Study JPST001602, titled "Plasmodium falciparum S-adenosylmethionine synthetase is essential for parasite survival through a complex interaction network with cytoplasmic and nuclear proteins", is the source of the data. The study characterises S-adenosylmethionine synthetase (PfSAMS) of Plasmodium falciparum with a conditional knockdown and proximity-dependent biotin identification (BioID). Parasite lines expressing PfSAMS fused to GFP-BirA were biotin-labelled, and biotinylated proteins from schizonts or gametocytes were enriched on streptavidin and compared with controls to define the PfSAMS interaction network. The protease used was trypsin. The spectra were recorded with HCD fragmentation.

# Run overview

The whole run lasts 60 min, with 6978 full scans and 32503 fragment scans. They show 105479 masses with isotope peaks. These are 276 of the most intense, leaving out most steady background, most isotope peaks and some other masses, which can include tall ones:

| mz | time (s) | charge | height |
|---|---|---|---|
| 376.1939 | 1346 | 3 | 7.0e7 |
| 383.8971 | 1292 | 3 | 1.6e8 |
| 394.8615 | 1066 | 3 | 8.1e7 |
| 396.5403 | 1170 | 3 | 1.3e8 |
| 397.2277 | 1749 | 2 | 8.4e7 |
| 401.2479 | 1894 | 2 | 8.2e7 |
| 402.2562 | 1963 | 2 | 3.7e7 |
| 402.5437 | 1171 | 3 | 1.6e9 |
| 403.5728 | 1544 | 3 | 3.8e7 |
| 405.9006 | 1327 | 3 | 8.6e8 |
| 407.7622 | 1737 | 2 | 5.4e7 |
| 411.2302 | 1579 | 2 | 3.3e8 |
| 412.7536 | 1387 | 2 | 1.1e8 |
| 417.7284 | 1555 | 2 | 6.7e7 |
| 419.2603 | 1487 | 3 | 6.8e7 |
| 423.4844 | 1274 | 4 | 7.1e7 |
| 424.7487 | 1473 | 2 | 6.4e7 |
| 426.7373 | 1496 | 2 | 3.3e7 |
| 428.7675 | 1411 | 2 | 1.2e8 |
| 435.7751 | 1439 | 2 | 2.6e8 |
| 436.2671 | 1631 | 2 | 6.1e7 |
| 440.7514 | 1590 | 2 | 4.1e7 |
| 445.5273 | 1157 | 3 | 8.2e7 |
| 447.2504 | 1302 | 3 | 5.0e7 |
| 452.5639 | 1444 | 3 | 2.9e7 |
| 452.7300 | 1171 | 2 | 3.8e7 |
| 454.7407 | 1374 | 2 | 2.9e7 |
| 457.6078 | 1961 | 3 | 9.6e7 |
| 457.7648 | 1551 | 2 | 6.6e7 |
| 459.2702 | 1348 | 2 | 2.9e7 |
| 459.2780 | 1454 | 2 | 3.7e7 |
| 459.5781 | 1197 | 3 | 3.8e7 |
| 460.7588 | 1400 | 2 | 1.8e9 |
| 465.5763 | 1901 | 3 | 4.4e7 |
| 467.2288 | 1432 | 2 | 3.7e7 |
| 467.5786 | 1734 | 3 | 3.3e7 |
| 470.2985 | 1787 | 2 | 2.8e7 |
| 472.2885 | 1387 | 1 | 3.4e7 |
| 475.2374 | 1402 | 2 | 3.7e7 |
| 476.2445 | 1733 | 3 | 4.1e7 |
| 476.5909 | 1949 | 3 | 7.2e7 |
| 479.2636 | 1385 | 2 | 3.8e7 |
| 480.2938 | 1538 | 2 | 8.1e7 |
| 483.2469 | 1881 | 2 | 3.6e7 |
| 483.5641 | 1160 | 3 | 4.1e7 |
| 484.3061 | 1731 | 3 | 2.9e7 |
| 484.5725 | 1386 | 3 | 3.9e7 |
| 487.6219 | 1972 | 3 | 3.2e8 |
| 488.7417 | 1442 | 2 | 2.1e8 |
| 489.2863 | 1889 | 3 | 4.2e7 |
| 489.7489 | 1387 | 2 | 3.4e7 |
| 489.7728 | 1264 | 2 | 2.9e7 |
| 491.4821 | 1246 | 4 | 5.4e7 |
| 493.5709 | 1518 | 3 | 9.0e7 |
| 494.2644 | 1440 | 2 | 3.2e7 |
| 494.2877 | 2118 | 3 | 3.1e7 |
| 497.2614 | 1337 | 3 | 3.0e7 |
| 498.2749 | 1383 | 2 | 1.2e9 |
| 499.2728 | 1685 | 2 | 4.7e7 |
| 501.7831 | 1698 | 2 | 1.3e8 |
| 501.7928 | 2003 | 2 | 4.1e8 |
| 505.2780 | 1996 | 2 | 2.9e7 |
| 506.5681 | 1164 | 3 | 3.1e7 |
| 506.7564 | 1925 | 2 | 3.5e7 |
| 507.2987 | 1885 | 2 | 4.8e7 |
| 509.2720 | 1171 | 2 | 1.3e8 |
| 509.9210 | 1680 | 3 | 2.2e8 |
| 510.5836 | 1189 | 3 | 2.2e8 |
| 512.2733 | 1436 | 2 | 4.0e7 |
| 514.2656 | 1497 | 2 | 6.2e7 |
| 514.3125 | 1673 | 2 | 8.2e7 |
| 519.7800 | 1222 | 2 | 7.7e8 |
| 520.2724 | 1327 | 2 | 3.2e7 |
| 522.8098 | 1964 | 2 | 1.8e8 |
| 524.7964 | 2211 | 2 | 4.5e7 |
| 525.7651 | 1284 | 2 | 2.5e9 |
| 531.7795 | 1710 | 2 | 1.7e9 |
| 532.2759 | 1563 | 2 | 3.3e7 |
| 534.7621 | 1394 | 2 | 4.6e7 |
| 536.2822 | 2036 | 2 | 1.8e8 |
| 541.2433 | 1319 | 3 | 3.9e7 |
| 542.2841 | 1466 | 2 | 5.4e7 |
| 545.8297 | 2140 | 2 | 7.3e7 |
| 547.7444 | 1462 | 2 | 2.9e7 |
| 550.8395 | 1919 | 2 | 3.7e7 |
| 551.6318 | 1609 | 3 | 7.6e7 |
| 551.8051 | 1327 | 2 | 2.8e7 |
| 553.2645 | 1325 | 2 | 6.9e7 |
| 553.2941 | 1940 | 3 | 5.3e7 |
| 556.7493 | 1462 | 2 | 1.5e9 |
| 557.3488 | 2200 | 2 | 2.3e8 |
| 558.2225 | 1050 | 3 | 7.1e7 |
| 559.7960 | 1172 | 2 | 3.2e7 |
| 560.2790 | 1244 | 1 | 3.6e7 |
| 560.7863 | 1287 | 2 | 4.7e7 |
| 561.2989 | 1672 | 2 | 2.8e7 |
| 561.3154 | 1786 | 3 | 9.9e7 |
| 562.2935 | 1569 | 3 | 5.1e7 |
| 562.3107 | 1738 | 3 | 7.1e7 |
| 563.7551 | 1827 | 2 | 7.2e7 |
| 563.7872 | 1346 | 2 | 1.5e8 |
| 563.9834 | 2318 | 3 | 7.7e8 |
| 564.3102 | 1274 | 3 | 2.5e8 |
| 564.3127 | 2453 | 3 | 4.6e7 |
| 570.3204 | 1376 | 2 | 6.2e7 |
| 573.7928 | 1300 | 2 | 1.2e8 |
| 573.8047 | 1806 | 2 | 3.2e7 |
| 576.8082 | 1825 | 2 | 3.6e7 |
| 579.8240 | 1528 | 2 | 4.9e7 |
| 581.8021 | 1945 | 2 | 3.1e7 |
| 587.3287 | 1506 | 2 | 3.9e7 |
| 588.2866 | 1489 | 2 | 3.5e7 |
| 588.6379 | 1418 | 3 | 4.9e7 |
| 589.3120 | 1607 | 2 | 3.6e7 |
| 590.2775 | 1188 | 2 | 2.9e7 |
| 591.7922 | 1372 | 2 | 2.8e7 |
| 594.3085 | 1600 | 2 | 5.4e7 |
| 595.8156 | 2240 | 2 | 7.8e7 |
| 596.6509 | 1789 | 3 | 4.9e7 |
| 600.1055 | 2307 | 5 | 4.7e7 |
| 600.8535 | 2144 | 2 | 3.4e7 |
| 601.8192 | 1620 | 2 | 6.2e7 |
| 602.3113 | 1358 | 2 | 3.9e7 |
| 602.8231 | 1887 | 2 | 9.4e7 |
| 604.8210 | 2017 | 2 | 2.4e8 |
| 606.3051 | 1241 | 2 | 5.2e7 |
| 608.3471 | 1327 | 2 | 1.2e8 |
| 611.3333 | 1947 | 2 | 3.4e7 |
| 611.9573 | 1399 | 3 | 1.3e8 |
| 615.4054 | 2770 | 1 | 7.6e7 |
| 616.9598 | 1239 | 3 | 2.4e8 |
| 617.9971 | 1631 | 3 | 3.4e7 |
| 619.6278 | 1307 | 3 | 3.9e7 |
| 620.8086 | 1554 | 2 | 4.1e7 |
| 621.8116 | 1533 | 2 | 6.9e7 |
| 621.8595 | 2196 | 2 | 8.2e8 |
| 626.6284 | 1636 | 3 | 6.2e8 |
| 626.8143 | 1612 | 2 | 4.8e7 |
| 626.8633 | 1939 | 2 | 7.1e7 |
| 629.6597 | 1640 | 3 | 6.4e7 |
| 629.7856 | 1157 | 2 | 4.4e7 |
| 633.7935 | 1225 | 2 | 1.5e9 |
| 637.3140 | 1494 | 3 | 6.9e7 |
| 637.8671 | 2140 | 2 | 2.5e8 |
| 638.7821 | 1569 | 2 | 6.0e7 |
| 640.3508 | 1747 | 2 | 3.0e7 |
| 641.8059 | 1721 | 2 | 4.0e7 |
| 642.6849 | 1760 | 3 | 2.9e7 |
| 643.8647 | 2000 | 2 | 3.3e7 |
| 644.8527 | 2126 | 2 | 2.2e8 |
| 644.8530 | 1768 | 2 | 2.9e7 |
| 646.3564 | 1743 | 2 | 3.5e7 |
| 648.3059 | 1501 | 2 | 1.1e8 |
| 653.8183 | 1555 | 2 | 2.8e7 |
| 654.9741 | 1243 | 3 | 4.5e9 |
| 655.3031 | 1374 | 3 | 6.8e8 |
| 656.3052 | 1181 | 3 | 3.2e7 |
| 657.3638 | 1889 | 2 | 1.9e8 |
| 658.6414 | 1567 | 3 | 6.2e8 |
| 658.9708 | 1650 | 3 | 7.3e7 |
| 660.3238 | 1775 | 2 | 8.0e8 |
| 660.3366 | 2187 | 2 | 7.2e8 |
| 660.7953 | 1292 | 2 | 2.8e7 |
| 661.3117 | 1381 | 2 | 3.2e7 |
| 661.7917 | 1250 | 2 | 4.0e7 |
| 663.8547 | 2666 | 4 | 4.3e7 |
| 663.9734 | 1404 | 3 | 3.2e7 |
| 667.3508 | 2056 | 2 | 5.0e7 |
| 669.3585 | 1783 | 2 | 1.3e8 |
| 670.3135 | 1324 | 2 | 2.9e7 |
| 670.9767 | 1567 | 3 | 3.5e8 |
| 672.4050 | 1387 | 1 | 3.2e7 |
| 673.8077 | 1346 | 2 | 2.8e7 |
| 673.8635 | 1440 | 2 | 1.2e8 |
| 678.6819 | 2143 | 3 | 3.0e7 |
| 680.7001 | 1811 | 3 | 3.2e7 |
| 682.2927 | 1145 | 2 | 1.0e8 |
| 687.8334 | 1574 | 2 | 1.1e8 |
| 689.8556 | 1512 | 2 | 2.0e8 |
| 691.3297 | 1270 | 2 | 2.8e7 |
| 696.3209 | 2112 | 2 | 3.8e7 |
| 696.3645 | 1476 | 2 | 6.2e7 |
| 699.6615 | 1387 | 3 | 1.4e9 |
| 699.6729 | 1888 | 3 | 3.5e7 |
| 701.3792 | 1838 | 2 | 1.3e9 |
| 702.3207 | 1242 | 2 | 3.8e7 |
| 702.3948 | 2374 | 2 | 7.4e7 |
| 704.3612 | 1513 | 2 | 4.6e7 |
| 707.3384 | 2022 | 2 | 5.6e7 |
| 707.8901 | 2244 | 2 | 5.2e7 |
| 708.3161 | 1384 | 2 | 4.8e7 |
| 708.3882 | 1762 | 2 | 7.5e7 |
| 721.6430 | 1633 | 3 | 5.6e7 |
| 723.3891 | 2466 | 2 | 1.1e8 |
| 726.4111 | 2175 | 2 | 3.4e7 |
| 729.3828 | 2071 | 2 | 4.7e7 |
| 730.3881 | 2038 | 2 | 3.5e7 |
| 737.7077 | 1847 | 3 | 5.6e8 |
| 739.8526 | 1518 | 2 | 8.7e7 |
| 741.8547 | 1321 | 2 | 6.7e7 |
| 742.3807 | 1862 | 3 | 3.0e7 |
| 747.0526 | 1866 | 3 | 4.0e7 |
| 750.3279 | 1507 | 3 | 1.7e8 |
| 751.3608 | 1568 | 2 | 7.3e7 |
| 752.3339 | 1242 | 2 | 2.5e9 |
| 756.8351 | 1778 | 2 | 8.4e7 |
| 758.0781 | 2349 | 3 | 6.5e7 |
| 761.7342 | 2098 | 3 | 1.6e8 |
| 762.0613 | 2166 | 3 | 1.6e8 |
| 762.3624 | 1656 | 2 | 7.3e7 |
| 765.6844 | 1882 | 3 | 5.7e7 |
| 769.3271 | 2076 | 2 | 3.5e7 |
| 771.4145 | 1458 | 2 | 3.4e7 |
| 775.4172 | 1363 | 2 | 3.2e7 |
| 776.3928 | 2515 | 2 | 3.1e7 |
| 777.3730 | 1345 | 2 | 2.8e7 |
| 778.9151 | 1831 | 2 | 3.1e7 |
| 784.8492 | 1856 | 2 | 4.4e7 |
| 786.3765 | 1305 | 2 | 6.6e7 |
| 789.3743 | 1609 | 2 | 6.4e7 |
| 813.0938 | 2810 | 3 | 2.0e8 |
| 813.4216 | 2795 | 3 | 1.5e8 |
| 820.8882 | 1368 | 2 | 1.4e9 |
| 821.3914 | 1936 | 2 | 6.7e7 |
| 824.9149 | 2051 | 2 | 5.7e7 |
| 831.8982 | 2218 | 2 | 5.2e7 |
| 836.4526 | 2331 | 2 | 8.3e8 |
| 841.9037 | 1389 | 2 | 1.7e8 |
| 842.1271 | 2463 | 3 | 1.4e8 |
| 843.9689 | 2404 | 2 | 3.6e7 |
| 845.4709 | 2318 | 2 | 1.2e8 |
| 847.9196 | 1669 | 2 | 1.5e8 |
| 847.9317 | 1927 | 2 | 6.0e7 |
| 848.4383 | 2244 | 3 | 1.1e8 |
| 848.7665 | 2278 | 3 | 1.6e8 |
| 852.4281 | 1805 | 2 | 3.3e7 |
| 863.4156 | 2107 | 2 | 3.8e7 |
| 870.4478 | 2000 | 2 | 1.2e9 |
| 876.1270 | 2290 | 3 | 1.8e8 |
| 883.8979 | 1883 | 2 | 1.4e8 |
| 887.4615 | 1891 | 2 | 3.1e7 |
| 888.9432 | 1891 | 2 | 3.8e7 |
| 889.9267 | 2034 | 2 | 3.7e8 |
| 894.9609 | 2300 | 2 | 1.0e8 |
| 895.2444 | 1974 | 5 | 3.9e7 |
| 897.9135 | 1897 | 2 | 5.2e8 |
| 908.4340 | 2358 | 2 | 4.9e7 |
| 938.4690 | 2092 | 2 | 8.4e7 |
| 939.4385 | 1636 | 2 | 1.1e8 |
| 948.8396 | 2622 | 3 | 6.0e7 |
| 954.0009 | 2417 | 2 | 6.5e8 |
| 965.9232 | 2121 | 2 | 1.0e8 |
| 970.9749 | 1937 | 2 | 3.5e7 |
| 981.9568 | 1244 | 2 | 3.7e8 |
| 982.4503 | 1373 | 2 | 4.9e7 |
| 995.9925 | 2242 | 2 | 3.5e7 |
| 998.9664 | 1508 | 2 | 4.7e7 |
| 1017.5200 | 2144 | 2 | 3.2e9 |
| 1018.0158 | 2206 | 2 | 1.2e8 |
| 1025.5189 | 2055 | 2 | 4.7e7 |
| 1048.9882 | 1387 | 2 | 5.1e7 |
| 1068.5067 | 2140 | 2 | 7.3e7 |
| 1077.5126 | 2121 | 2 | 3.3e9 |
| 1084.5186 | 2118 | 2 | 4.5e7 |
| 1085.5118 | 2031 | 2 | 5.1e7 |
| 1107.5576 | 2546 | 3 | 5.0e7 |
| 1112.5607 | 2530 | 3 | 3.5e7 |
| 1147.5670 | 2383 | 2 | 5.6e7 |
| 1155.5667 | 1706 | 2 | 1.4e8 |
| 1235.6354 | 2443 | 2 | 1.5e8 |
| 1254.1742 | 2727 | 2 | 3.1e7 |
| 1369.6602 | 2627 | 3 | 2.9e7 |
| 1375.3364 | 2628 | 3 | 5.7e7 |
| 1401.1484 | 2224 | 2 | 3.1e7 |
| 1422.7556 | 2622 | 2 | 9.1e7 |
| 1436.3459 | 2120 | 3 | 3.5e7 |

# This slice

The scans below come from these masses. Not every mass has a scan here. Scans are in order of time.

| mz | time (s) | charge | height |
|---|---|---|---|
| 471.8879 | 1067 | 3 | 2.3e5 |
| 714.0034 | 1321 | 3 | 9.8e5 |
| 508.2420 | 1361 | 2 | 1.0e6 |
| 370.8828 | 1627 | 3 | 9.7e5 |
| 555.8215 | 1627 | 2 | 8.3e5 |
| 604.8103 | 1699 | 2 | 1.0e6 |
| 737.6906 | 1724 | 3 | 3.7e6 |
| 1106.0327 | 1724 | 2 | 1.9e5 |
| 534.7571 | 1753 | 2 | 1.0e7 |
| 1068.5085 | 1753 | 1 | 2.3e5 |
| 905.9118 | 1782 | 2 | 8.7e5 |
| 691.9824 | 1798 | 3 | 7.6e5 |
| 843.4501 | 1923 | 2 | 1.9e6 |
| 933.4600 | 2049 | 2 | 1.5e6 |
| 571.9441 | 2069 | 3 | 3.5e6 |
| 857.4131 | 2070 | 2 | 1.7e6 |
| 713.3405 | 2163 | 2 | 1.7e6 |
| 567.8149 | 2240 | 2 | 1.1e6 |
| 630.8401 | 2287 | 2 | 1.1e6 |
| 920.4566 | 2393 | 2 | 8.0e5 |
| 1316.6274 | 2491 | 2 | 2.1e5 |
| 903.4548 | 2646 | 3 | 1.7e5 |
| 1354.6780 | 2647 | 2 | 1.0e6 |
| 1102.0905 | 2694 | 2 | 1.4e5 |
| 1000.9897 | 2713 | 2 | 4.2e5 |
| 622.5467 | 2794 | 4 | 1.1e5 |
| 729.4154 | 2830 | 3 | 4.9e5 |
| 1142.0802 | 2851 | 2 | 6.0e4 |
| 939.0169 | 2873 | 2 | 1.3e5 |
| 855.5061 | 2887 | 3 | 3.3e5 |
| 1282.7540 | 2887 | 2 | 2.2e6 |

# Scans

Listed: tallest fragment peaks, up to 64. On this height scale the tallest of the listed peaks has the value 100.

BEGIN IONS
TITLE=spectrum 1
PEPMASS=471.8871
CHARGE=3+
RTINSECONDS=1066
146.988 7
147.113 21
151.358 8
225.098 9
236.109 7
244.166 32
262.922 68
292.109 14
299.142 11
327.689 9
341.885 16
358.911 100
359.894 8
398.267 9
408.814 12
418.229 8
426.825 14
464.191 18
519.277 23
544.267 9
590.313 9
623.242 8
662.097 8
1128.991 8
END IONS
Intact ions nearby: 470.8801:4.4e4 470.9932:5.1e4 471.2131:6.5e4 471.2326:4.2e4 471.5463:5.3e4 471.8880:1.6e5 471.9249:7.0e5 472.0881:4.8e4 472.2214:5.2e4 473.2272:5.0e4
Potential peptides:
1. YYHISC[Carbamidomethyl]ATSSPK [confident]
Fragment matches:
- 147.113: y1
- 244.166: y2
- 418.229: y4
- 519.277: y5
- 590.313: y6
- 544.267: y10++
- 464.191: b3
- 299.142: a2

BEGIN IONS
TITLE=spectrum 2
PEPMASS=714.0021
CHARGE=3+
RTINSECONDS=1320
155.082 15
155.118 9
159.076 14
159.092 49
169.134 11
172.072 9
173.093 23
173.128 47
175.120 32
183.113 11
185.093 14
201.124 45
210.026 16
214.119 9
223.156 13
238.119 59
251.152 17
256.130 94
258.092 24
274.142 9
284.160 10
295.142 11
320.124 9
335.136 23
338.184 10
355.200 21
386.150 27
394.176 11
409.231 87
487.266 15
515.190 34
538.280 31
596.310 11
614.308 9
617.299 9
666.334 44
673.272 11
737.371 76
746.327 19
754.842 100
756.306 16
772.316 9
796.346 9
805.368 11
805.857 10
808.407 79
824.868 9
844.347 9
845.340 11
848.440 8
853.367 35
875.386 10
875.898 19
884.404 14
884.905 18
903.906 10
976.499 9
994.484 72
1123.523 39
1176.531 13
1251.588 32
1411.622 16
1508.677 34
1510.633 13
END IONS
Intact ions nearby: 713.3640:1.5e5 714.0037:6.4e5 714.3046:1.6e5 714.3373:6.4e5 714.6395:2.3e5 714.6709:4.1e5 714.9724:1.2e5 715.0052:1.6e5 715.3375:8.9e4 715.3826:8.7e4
Potential peptides:
1. ATTVTGTPC[Carbamidomethyl]QEWAAQEPHR [confident]
Fragment matches:
- 175.120: y1
- 409.231: y3
- 538.280: y4
- 666.334: y5
- 737.371: y6
- 808.407: y7
- 994.484: y8
- 1123.523: y9
- 1251.588: y10
- 1411.622: y11
- 1508.677: y12
- 754.842: y12++
- 805.368: y13++
- 884.404: y15++
- 173.093: b2
- 274.142: b3
- 617.299: y10-H2O++
- 746.327: y12-NH3++
- 796.346: y13-H2O++
- 824.868: y14-H2O++
- 875.386: y15-H2O++
- 875.898: y15-NH3++
- 155.082: b2-H2O
- 256.130: b3-H2O
- 355.200: b4-H2O
- 614.308: b7-H2O
- 159.076: internal TG
- 173.128: internal TV-CO
- 183.113: internal TV-H2O
- 201.124: internal TV
- 258.092: internal PC[Carbamidomethyl]
- 386.150: internal PC[Carbamidomethyl]Q
- 772.316: internal PC[Carbamidomethyl]QEWA
- 159.092: immonium W
- 884.905: y15++ iso1

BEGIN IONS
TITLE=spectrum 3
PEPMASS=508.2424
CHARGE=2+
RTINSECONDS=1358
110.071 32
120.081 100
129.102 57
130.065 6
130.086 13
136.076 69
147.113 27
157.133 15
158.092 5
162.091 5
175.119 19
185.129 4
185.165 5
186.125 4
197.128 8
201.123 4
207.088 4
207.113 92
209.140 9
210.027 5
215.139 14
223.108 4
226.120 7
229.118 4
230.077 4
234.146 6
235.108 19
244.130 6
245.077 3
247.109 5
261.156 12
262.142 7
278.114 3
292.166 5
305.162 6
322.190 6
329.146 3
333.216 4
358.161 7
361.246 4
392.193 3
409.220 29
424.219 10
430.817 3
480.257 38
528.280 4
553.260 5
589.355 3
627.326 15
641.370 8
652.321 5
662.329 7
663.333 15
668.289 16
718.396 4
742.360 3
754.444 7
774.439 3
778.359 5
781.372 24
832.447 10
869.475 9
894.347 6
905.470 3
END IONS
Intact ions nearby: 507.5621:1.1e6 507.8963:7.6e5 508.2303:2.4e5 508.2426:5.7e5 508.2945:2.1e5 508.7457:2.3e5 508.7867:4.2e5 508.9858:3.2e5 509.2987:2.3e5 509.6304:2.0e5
Potential peptides:
1. SFIDEYNK [confident]
Fragment matches:
- 147.113: y1
- 261.156: y2
- 424.219: y3
- 553.260: y4
- 668.289: y5
- 781.372: y6
- 235.108: b2
- 129.102: y1-H2O
- 130.086: y1-NH3
- 244.130: y2-NH3
- 207.113: a2
- 201.123: internal ID-CO
- 229.118: internal ID
- 245.077: internal DE
- 278.114: internal YN
- 358.161: internal IDE
- 120.081: immonium F
- 136.076: immonium Y
Likely interfering peptide: YKEENDDFASFR, charge 3, m/z 507.56; its peaks: y1 175.119, b2 292.166, y2 322.190, y3 409.220, y4 480.257, y5 627.326, b7 894.347

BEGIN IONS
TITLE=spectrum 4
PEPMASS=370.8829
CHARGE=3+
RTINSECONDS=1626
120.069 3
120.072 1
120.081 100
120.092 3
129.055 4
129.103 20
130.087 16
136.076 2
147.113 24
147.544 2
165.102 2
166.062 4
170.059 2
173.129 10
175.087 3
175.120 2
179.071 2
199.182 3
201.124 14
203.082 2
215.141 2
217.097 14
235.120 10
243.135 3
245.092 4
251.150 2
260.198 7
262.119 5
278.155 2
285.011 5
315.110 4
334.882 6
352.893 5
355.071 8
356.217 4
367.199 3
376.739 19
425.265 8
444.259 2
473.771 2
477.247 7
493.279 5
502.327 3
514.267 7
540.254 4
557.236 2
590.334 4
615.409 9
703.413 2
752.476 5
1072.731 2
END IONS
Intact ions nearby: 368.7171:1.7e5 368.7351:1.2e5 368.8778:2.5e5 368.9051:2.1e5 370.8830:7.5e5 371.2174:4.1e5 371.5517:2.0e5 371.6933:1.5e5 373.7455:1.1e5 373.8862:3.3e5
Potential peptides:
1. FNPHLEIIK [confident]
Fragment matches:
- 147.113: y1
- 260.198: y2
- 502.327: y4
- 615.409: y5
- 752.476: y6
- 376.739: y6++
- 425.265: y7++
- 262.119: b2
- 129.103: y1-H2O
- 130.087: y1-NH3
- 473.771: y8-NH3++
- 245.092: b2-NH3
- 215.141: internal LE-CO
- 235.120: internal PH
- 243.135: internal LE
- 251.150: internal HL
- 356.217: internal LEI
- 477.247: internal PHLE
- 493.279: internal HLEI
- 590.334: internal PHLEI
- 703.413: internal PHLEII
- 120.081: immonium F

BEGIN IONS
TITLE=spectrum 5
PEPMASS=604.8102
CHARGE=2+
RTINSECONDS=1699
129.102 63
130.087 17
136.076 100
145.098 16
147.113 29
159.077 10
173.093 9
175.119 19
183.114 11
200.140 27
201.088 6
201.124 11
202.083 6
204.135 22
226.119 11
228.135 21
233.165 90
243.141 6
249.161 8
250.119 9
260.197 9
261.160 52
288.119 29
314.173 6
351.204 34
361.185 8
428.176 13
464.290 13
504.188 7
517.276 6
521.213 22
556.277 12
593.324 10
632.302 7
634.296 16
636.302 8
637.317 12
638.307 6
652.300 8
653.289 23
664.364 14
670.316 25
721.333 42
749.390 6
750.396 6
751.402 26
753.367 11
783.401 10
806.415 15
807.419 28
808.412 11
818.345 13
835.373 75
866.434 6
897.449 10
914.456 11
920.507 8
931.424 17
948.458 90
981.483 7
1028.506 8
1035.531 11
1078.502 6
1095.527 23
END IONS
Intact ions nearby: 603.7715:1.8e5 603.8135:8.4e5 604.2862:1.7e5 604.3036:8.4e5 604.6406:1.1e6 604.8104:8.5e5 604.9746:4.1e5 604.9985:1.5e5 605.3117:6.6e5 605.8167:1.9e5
Potential peptides:
1. IFLNSIC[Carbamidomethyl]GER [confident]
Fragment matches:
- 175.119: y1
- 361.185: y3
- 521.213: y4
- 634.296: y5
- 721.333: y6
- 835.373: y7
- 948.458: y8
- 1095.527: y9
- 261.160: b2
- 504.188: y4-NH3
- 818.345: y7-NH3
- 931.424: y8-NH3
- 1078.502: y9-NH3
- 233.165: a2
Likely interfering peptide: KNPTDNINYSAEIFGK, charge 3, m/z 604.31; its peaks: y1 147.113, y2 204.135, y3 351.204, y4 464.290, b5 556.277, y6 664.364, b6 670.316, y7 751.402, b7 783.401, b8 897.449, y9 1028.506

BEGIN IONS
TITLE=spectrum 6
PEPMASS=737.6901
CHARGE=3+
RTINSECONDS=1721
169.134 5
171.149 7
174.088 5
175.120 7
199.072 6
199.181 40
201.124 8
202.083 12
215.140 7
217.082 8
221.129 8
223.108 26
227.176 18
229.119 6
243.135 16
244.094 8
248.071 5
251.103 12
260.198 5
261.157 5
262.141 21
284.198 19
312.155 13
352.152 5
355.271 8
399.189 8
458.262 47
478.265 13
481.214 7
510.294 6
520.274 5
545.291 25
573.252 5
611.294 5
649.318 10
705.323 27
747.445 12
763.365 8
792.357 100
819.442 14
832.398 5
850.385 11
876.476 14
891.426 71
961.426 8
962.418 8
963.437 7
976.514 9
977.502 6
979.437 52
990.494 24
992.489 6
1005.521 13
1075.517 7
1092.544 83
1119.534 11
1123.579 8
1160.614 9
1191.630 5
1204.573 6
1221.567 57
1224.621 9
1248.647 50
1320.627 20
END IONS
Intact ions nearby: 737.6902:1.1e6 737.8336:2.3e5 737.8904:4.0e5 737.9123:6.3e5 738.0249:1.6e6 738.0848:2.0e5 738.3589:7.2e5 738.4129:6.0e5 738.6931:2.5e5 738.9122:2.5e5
Potential peptides:
1. KYDLENSELEVVSC[Carbamidomethyl]SPVDK [confident]
Fragment matches:
- 262.141: y2
- 458.262: y4
- 545.291: y5
- 705.323: y6
- 792.357: y7
- 891.426: y8
- 990.494: y9
- 1119.534: y10
- 520.274: b4
- 649.318: b5
- 763.365: b6
- 850.385: b7
- 979.437: b8
- 1221.567: b10
- 611.294: b10++
- 1320.627: b11
- 961.426: b8-H2O
- 962.418: b8-NH3
- 481.214: b8-H2O++
- 174.088: internal NS-CO
- 199.072: internal SE-H2O
- 201.124: internal DL-CO
- 202.083: internal NS
- 215.140: internal LE-CO
- 217.082: internal SE
- 229.119: internal DL
- 243.135: internal LE
- 244.094: internal EN
- 248.071: internal SC[Carbamidomethyl]
- 312.155: internal PVD
- 399.189: internal SPVD

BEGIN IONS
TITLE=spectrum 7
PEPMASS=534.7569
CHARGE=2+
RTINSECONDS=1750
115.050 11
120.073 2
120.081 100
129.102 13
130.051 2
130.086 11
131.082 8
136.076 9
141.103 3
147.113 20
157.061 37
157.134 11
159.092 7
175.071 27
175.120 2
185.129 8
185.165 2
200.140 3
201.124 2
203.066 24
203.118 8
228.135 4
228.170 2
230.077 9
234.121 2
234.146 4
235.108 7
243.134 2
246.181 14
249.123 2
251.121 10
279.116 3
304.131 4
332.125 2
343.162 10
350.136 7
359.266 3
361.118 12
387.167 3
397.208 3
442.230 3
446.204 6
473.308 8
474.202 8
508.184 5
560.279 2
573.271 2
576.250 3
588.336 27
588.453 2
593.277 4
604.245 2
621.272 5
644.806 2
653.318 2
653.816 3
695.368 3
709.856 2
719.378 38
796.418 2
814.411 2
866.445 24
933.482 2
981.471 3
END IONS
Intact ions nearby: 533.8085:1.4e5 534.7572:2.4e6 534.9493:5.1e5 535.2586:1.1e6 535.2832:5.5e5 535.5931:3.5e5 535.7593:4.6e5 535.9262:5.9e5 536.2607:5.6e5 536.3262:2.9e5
Potential peptides:
1. SDFMDNIVK [confident]
Fragment matches:
- 147.113: y1
- 246.181: y2
- 359.266: y3
- 473.308: y4
- 588.336: y5
- 719.378: y6
- 866.445: y7
- 981.471: y8
- 203.066: b2
- 350.136: b3
- 129.102: y1-H2O
- 130.086: y1-NH3
- 228.170: y2-H2O
- 332.125: b3-H2O
- 175.071: a2
- 200.140: internal NI-CO
- 228.135: internal NI
- 230.077: internal DN
- 251.121: internal FM-CO
- 279.116: internal FM
- 343.162: internal DNI
- 361.118: internal MDN
- 442.230: internal DNIV
- 474.202: internal MDNI
- 508.184: internal FMDN
- 120.081: immonium F

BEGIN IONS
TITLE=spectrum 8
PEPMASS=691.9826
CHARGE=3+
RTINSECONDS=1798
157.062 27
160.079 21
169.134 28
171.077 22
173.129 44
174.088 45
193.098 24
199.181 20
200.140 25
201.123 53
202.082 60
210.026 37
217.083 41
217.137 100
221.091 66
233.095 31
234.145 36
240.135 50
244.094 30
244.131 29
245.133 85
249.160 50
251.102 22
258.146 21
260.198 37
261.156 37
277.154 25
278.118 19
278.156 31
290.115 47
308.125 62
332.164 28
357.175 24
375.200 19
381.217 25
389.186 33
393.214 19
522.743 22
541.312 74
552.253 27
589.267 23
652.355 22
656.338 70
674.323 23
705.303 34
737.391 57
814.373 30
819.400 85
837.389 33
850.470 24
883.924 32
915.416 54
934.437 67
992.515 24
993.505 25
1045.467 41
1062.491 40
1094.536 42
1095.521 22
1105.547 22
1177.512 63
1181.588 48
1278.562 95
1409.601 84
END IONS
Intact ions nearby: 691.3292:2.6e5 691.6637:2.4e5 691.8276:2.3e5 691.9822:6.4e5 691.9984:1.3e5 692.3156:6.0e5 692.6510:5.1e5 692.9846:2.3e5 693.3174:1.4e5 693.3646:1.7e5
Potential peptides:
1. YGSLMIMTDQDYDGSHIK [confident]
Fragment matches:
- 260.198: y2
- 541.312: y5
- 656.338: y6
- 819.400: y7
- 934.437: y8
- 1062.491: y9
- 1177.512: y10
- 589.267: y10++
- 1278.562: y11
- 1409.601: y12
- 705.303: y12++
- 883.924: y15++
- 221.091: b2
- 308.125: b3
- 552.253: b5
- 1045.467: y9-NH3
- 522.743: y9-H2O++
- 290.115: b3-H2O
- 193.098: a2
- 240.135: internal GSL-H2O
- 258.146: internal GSL
- 332.164: internal SLM
- 389.186: internal GSLM

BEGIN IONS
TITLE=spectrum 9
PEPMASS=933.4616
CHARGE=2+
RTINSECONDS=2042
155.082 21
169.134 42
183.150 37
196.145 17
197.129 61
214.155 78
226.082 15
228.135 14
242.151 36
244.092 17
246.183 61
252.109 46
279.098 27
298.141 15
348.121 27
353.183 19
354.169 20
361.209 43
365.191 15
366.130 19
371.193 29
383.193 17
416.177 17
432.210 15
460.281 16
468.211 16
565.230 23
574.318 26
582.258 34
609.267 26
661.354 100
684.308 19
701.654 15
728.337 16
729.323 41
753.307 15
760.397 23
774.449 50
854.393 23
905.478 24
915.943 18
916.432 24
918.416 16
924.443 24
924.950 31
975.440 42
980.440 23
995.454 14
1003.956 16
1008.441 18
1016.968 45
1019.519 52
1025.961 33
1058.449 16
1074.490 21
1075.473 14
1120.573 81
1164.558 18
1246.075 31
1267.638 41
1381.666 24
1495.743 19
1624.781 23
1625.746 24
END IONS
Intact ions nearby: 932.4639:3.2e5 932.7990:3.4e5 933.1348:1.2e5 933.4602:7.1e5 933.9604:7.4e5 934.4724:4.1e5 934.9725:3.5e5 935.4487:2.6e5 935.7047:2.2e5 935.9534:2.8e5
Potential peptides:
1. QLENNFTNMISNVDVK [confident]
Fragment matches:
- 246.183: y2
- 361.209: y3
- 460.281: y4
- 574.318: y5
- 661.354: y6
- 774.449: y7
- 905.478: y8
- 1019.519: y9
- 1120.573: y10
- 1267.638: y11
- 1381.666: y12
- 1495.743: y13
- 1624.781: y14
- 242.151: b2
- 371.193: b3
- 353.183: b3-H2O
- 354.169: b3-NH3
- 468.211: b4-NH3
- 582.258: b5-NH3
- 728.337: b6-H2O
- 729.323: b6-NH3
- 214.155: a2
- 924.443: prec-H2O++
- 924.950: prec-NH3++
- 226.082: internal EN-H2O
- 244.092: internal EN
- 416.177: internal SNVD

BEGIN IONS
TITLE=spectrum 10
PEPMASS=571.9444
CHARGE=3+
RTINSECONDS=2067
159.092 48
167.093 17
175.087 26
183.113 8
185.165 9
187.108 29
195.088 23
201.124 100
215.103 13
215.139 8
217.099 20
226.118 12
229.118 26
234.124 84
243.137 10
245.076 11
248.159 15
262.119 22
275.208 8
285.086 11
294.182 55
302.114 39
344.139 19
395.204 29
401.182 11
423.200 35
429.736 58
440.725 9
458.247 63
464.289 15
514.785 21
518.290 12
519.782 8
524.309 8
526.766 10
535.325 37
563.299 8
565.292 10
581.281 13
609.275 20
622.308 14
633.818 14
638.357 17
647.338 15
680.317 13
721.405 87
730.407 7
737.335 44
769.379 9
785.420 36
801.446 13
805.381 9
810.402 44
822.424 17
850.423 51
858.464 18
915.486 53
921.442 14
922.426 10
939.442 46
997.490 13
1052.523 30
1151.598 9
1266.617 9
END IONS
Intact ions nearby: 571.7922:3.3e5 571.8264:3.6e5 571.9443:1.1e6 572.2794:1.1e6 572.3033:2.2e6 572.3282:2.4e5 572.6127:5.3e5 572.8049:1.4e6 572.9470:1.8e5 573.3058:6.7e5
Potential peptides:
1. NFWDVIEYEENKK [confident]
Fragment matches:
- 275.208: y2
- 518.290: y4
- 647.338: y5
- 810.402: y6
- 939.442: y7
- 1052.523: y8
- 526.766: y8++
- 1151.598: y9
- 1266.617: y10
- 633.818: y10++
- 262.119: b2
- 921.442: y7-H2O
- 922.426: y7-NH3
- 234.124: a2
- 401.182: internal WDV
- 159.092: immonium W
Likely interfering peptide: DLGHWAGLFK, charge 2, m/z 572.30; its peaks: b2 229.118, y2 294.182, b4 423.200, y4 464.289, y5 535.325, b5 609.275, b6 680.317, y6 721.405, b7 737.335, b8 850.423, y7 858.464, y8 915.486, b9 997.490

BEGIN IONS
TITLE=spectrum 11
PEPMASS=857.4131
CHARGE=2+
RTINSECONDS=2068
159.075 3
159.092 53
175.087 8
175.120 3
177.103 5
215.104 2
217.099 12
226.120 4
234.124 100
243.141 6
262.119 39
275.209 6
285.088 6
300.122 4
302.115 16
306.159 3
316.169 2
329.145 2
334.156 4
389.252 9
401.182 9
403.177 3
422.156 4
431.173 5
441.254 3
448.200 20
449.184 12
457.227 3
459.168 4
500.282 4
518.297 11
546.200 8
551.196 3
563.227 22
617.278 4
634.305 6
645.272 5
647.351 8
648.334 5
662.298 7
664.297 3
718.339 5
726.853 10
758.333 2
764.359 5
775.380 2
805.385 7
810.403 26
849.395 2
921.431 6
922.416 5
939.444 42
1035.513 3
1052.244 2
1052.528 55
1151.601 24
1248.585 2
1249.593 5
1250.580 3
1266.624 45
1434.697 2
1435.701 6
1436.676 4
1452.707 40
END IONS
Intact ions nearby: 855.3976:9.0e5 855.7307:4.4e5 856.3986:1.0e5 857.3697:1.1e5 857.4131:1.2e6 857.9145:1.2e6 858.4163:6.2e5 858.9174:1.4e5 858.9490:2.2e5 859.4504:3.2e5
Same neutral mass as scan 10, in a different charge state and at about the same time. Shared peaks include that scan's b2, y2, y4, y6, y7, y8, y9 and y10.
Potential peptides:
1. NFWDVIEYEENKK [confident]
Fragment matches:
- 275.209: y2
- 389.252: y3
- 518.297: y4
- 810.403: y6
- 939.444: y7
- 1052.528: y8
- 1151.601: y9
- 1266.624: y10
- 1452.707: y11
- 726.853: y11++
- 262.119: b2
- 448.200: b3
- 563.227: b4
- 662.298: b5
- 775.380: b6
- 500.282: y4-H2O
- 921.431: y7-H2O
- 922.416: y7-NH3
- 1249.593: y10-NH3
- 1434.697: y11-H2O
- 718.339: y11-NH3++
- 431.173: b3-NH3
- 546.200: b4-NH3
- 645.272: b5-NH3
- 234.124: a2
- 634.305: a5
- 215.104: internal DV
- 302.115: internal WD
- 306.159: internal FW-CO
- 334.156: internal FW
- 401.182: internal WDV
- 422.156: internal EYE
- 449.184: internal FWD
- 159.092: immonium W

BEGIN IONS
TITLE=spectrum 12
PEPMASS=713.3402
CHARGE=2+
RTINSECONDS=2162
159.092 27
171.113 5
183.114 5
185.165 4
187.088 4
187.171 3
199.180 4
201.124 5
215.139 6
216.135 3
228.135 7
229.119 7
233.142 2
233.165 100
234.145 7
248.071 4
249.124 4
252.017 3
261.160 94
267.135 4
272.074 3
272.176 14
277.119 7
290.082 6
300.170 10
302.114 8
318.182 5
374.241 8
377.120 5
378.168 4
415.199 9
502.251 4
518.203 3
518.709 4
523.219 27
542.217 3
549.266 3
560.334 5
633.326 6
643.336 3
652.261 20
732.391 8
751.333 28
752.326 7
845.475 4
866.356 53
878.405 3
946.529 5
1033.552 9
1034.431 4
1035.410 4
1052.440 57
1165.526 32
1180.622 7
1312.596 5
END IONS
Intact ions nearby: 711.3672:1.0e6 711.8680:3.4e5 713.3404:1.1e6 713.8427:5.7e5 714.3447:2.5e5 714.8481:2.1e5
Potential peptides:
1. LFLWDVEC[Carbamidomethyl]ESK [confident]
Fragment matches:
- 234.145: y2
- 523.219: y4
- 652.261: y5
- 751.333: y6
- 866.356: y7
- 1052.440: y8
- 1165.526: y9
- 1312.596: y10
- 261.160: b2
- 374.241: b3
- 216.135: y2-H2O
- 1034.431: y8-H2O
- 1035.410: y8-NH3
- 518.203: y8-NH3++
- 233.165: a2
- 201.124: internal VE-CO
- 229.119: internal VE
- 272.176: internal LW-CO
- 290.082: internal EC[Carbamidomethyl]
- 300.170: internal LW
- 302.114: internal WD
- 415.199: internal LWD
- 159.092: immonium W

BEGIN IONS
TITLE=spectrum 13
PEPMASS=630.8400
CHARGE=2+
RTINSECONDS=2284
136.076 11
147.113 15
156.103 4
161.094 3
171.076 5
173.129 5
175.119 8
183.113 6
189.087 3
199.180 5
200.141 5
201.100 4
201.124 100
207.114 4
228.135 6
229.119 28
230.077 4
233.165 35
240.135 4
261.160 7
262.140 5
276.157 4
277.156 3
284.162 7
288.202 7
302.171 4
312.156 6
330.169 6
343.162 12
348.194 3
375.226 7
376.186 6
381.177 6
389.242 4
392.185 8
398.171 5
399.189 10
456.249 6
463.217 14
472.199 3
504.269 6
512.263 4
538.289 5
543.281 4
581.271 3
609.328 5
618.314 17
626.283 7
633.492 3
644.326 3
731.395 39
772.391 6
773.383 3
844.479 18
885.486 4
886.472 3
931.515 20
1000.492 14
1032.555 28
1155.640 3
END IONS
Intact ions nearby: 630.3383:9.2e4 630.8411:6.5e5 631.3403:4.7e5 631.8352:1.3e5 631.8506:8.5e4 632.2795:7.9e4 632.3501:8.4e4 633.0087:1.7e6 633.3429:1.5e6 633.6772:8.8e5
Potential peptides:
1. DITSIINDIEK [confident]
Fragment matches:
- 147.113: y1
- 276.157: y2
- 389.242: y3
- 504.269: y4
- 618.314: y5
- 731.395: y6
- 844.479: y7
- 931.515: y8
- 1032.555: y9
- 229.119: b2
- 330.169: b3
- 312.156: b3-H2O
- 399.189: b4-H2O
- 201.124: a2
- 302.171: a3
- 161.094: internal TS-CO
- 171.076: internal TS-H2O
- 189.087: internal TS
- 200.141: internal IN-CO
- 228.135: internal IN
- 230.077: internal ND
- 343.162: internal IND
- 456.249: internal IIND

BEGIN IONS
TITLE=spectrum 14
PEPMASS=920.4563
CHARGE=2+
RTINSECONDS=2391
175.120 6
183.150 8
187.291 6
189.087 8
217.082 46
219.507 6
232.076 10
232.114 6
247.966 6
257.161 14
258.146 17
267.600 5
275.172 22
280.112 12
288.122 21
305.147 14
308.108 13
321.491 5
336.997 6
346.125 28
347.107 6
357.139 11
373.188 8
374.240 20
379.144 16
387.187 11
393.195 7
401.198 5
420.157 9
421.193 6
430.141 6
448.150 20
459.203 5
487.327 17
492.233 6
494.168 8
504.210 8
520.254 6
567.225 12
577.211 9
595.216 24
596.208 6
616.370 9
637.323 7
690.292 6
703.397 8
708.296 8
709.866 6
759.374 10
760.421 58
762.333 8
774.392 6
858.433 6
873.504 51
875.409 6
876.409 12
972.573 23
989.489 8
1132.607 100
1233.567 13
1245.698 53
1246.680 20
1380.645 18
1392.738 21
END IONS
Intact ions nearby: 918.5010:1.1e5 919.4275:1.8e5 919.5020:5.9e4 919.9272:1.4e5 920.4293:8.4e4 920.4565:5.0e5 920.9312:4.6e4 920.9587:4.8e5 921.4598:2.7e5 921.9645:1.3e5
Potential peptides:
1. TDAC[Carbamidomethyl]FIC[Carbamidomethyl]VIGSELVQK [confident]
Fragment matches:
- 275.172: y2
- 374.240: y3
- 487.327: y4
- 616.370: y5
- 703.397: y6
- 760.421: y7
- 873.504: y8
- 972.573: y9
- 1132.607: y10
- 1245.698: y11
- 1392.738: y12
- 217.082: b2
- 288.122: b3
- 448.150: b4
- 595.216: b5
- 708.296: b6
- 257.161: y2-H2O
- 258.146: y2-NH3
- 430.141: b4-H2O
- 577.211: b5-H2O
- 690.292: b6-H2O
- 189.087: a2
- 420.157: a4
- 567.225: a5
- 232.076: internal AC[Carbamidomethyl]
- 280.112: internal C[Carbamidomethyl]F-CO
- 308.108: internal C[Carbamidomethyl]F
- 373.188: internal IC[Carbamidomethyl]V
- 379.144: internal AC[Carbamidomethyl]F
- 387.187: internal IGSE
- 421.193: internal C[Carbamidomethyl]FI
- 494.168: internal DAC[Carbamidomethyl]F

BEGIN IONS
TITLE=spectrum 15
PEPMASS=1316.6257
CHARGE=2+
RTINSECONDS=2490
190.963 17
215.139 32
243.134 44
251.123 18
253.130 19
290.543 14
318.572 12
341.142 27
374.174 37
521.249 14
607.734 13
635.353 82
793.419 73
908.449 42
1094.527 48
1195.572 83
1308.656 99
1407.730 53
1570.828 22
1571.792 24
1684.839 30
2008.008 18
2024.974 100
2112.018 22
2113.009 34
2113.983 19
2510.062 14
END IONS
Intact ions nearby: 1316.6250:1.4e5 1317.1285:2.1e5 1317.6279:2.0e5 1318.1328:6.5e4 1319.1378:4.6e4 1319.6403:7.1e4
Potential peptides:
1. EIMFSPNENYVLTWDGTPYSLR [confident]
Fragment matches:
- 635.353: y5
- 793.419: y7
- 908.449: y8
- 1094.527: y9
- 1195.572: y10
- 1308.656: y11
- 1407.730: y12
- 1684.839: y14
- 2024.974: y17
- 2112.018: y18
- 243.134: b2
- 374.174: b3
- 521.249: b4
- 215.139: a2
- 2113.009: y18 iso1

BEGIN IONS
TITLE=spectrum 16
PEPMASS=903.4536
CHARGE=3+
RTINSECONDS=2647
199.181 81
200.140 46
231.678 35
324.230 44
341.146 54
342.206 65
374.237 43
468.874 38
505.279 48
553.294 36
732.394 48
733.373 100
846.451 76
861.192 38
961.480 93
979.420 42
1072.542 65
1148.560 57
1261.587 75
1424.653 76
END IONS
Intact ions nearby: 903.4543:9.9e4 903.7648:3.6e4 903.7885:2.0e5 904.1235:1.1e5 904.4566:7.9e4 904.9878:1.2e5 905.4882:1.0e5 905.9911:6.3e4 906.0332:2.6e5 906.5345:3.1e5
Potential peptides:
1. LIDIYNPENIVYGGWDINNMNLK [fairly confident]
Fragment matches:
- 374.237: y3
- 505.279: y4
- 733.373: y6
- 846.451: y7
- 961.480: y8
- 1261.587: y11
- 1424.653: y12
- 342.206: b3
- 732.394: b6
- 1072.542: b9
- 199.181: a2
- 341.146: internal NPE

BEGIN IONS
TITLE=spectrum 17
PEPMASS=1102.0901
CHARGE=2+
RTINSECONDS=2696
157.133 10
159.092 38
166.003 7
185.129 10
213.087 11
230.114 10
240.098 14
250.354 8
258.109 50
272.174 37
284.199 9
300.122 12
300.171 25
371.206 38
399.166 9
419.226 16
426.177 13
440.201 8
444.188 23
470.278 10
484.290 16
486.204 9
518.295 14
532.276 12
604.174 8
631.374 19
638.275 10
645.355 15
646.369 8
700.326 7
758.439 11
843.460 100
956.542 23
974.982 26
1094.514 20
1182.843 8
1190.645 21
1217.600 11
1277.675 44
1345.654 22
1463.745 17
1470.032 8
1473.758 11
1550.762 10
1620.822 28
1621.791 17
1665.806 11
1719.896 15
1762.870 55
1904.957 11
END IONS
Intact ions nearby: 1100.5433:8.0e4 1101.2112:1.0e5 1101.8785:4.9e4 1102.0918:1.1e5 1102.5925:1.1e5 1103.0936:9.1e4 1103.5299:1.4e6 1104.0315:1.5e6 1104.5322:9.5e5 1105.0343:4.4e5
Potential peptides:
1. WIALVFQEDTEILLQEQK [fairly confident]
Fragment matches:
- 532.276: y4
- 645.355: y5
- 758.439: y6
- 1473.758: y12
- 1620.822: y13
- 1719.896: y14
- 300.171: b2
- 371.206: b3
- 484.290: b4
- 272.174: a2
- 284.199: internal ALV
- 159.092: immonium W

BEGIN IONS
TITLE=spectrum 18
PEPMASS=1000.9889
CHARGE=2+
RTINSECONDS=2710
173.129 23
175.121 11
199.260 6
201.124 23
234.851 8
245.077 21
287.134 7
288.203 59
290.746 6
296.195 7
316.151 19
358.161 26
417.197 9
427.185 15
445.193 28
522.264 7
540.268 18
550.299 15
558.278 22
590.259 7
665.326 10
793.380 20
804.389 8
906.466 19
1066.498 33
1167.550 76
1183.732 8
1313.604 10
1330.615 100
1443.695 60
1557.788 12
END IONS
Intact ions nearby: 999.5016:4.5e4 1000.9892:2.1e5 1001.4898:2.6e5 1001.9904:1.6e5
Potential peptides:
1. SLDELLYTC[Carbamidomethyl]LQDFDLR [confident]
Fragment matches:
- 175.121: y1
- 288.203: y2
- 550.299: y4
- 665.326: y5
- 793.380: y6
- 906.466: y7
- 1066.498: y8
- 1167.550: y9
- 1330.615: y10
- 1443.695: y11
- 201.124: b2
- 316.151: b3
- 445.193: b4
- 558.278: b5
- 427.185: b4-H2O
- 540.268: b5-H2O
- 173.129: a2
- 417.197: a4
- 245.077: internal DE
- 358.161: internal LDE

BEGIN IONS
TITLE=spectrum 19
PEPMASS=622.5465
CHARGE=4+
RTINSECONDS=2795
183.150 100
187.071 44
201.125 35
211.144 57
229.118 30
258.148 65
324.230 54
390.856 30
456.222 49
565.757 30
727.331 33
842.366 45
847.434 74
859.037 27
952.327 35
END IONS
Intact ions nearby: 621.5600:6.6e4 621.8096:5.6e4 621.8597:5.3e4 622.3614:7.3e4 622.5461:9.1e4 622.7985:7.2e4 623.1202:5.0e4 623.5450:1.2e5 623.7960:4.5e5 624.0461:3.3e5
Potential peptides:
1. DAADFLQKLGPC[Carbamidomethyl]SKNENGEEHK [tentative]
Fragment matches:
- 842.366: y7
- 187.071: b2

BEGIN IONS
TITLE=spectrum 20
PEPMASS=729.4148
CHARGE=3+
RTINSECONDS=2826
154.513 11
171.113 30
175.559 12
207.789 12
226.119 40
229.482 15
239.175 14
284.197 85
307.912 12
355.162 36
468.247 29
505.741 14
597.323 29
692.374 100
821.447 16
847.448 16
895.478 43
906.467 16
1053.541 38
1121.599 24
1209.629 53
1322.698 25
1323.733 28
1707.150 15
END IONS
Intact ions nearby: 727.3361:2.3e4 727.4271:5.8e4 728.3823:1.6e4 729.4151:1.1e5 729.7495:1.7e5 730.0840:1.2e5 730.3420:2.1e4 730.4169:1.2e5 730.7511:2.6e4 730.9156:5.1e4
Potential peptides:
1. GLIIPQELLGVFVDPYKER [fairly confident]
Fragment matches:
- 692.374: y5
- 906.467: y7
- 1053.541: y8
- 1209.629: y10
- 1322.698: y11
- 895.478: y15++
- 171.113: b2
- 284.197: b3
- 226.119: internal PQ
- 355.162: internal PQE
- 468.247: internal IPQE

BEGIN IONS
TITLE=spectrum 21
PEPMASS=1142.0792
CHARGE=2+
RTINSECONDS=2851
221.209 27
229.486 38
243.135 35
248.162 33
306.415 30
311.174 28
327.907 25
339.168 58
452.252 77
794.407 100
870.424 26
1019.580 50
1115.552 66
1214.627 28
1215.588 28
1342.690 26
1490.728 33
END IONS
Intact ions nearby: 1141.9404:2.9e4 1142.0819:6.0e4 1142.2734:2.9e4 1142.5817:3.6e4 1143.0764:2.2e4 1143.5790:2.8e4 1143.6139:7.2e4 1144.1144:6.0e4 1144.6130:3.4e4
Potential peptides:
1. [Gln->pyro-Glu]-QNILENVFQVGMHDISVQTK [fairly confident]
Fragment matches:
- 248.162: y2
- 1115.552: y10
- 1214.627: y11
- 1342.690: y12
- 339.168: b3
- 452.252: b4
- 794.407: b7
- 311.174: a3
- 243.135: internal LE

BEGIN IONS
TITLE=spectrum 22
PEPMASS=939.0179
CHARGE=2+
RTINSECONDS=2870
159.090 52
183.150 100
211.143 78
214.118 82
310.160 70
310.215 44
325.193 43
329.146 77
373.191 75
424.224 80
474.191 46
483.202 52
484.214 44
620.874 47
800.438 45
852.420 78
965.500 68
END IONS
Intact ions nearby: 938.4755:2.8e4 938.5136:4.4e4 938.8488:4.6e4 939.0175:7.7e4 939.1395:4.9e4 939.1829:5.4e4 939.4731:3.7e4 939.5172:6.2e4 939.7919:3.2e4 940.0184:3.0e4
Potential peptides:
1. NVDMLLLLLSNNIYNK [fairly confident]
Fragment matches:
- 852.420: y7
- 965.500: y8
- 214.118: b2
- 329.146: b3

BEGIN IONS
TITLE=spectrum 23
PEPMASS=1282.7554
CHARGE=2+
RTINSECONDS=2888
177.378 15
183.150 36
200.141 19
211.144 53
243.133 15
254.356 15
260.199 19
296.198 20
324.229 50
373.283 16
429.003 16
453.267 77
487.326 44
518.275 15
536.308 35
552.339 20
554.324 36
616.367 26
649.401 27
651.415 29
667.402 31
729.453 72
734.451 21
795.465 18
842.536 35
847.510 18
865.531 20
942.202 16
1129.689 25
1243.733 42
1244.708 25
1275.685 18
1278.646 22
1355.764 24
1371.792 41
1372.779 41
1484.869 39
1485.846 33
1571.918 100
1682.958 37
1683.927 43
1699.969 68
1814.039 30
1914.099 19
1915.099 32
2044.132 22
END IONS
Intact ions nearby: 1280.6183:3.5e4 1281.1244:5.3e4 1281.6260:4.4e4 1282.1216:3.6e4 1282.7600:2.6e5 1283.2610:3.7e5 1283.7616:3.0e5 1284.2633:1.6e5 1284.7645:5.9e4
Potential peptides:
1. VVPLLETIQSLQNSSIILENLLK [confident]
Fragment matches:
- 260.199: y2
- 373.283: y3
- 487.326: y4
- 616.367: y5
- 729.453: y6
- 842.536: y7
- 1129.689: y10
- 1243.733: y11
- 1371.792: y12
- 1484.869: y13
- 1571.918: y14
- 1699.969: y15
- 1914.099: y17
- 296.198: b3
- 651.415: b6
- 1682.958: y15-NH3
- 734.451: b7-H2O
- 183.150: internal PL-CO
- 211.144: internal PL
- 243.133: internal LE
- 324.229: internal PLL
- 554.324: internal PLLET
- 667.402: internal PLLETI
- 1915.099: y17 iso1

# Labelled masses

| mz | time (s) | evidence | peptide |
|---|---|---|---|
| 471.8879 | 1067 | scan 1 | YYHISC[Carbamidomethyl]ATSSPK |
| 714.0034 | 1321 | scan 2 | ATTVTGTPC[Carbamidomethyl]QEWAAQEPHR |
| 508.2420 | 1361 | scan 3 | SFIDEYNK |
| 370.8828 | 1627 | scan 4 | FNPHLEIIK |
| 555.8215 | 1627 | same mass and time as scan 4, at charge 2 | FNPHLEIIK |
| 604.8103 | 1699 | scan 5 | IFLNSIC[Carbamidomethyl]GER |
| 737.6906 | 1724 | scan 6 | KYDLENSELEVVSC[Carbamidomethyl]SPVDK |
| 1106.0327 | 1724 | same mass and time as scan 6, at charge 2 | KYDLENSELEVVSC[Carbamidomethyl]SPVDK |
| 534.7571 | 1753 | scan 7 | SDFMDNIVK |
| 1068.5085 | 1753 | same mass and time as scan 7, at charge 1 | SDFMDNIVK |
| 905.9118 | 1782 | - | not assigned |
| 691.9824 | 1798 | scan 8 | YGSLMIMTDQDYDGSHIK |
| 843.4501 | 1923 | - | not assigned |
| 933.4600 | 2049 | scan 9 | QLENNFTNMISNVDVK |
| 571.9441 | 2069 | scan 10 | NFWDVIEYEENKK |
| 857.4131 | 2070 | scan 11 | NFWDVIEYEENKK |
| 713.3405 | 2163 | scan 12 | LFLWDVEC[Carbamidomethyl]ESK |
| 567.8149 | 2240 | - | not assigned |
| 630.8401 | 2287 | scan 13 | DITSIINDIEK |
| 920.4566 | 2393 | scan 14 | TDAC[Carbamidomethyl]FIC[Carbamidomethyl]VIGSELVQK |
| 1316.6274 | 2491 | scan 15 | EIMFSPNENYVLTWDGTPYSLR |
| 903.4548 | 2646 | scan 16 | LIDIYNPENIVYGGWDINNMNLK |
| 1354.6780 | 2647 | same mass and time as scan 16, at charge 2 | LIDIYNPENIVYGGWDINNMNLK |
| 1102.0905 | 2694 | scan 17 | WIALVFQEDTEILLQEQK |
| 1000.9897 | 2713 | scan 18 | SLDELLYTC[Carbamidomethyl]LQDFDLR |
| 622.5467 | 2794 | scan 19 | DAADFLQKLGPC[Carbamidomethyl]SKNENGEEHK (only a guess) |
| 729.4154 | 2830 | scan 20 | GLIIPQELLGVFVDPYKER |
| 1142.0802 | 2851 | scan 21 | [Gln->pyro-Glu]-QNILENVFQVGMHDISVQTK |
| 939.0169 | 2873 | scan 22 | NVDMLLLLLSNNIYNK |
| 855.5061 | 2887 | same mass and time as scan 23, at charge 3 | VVPLLETIQSLQNSSIILENLLK |
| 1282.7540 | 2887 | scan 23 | VVPLLETIQSLQNSSIILENLLK |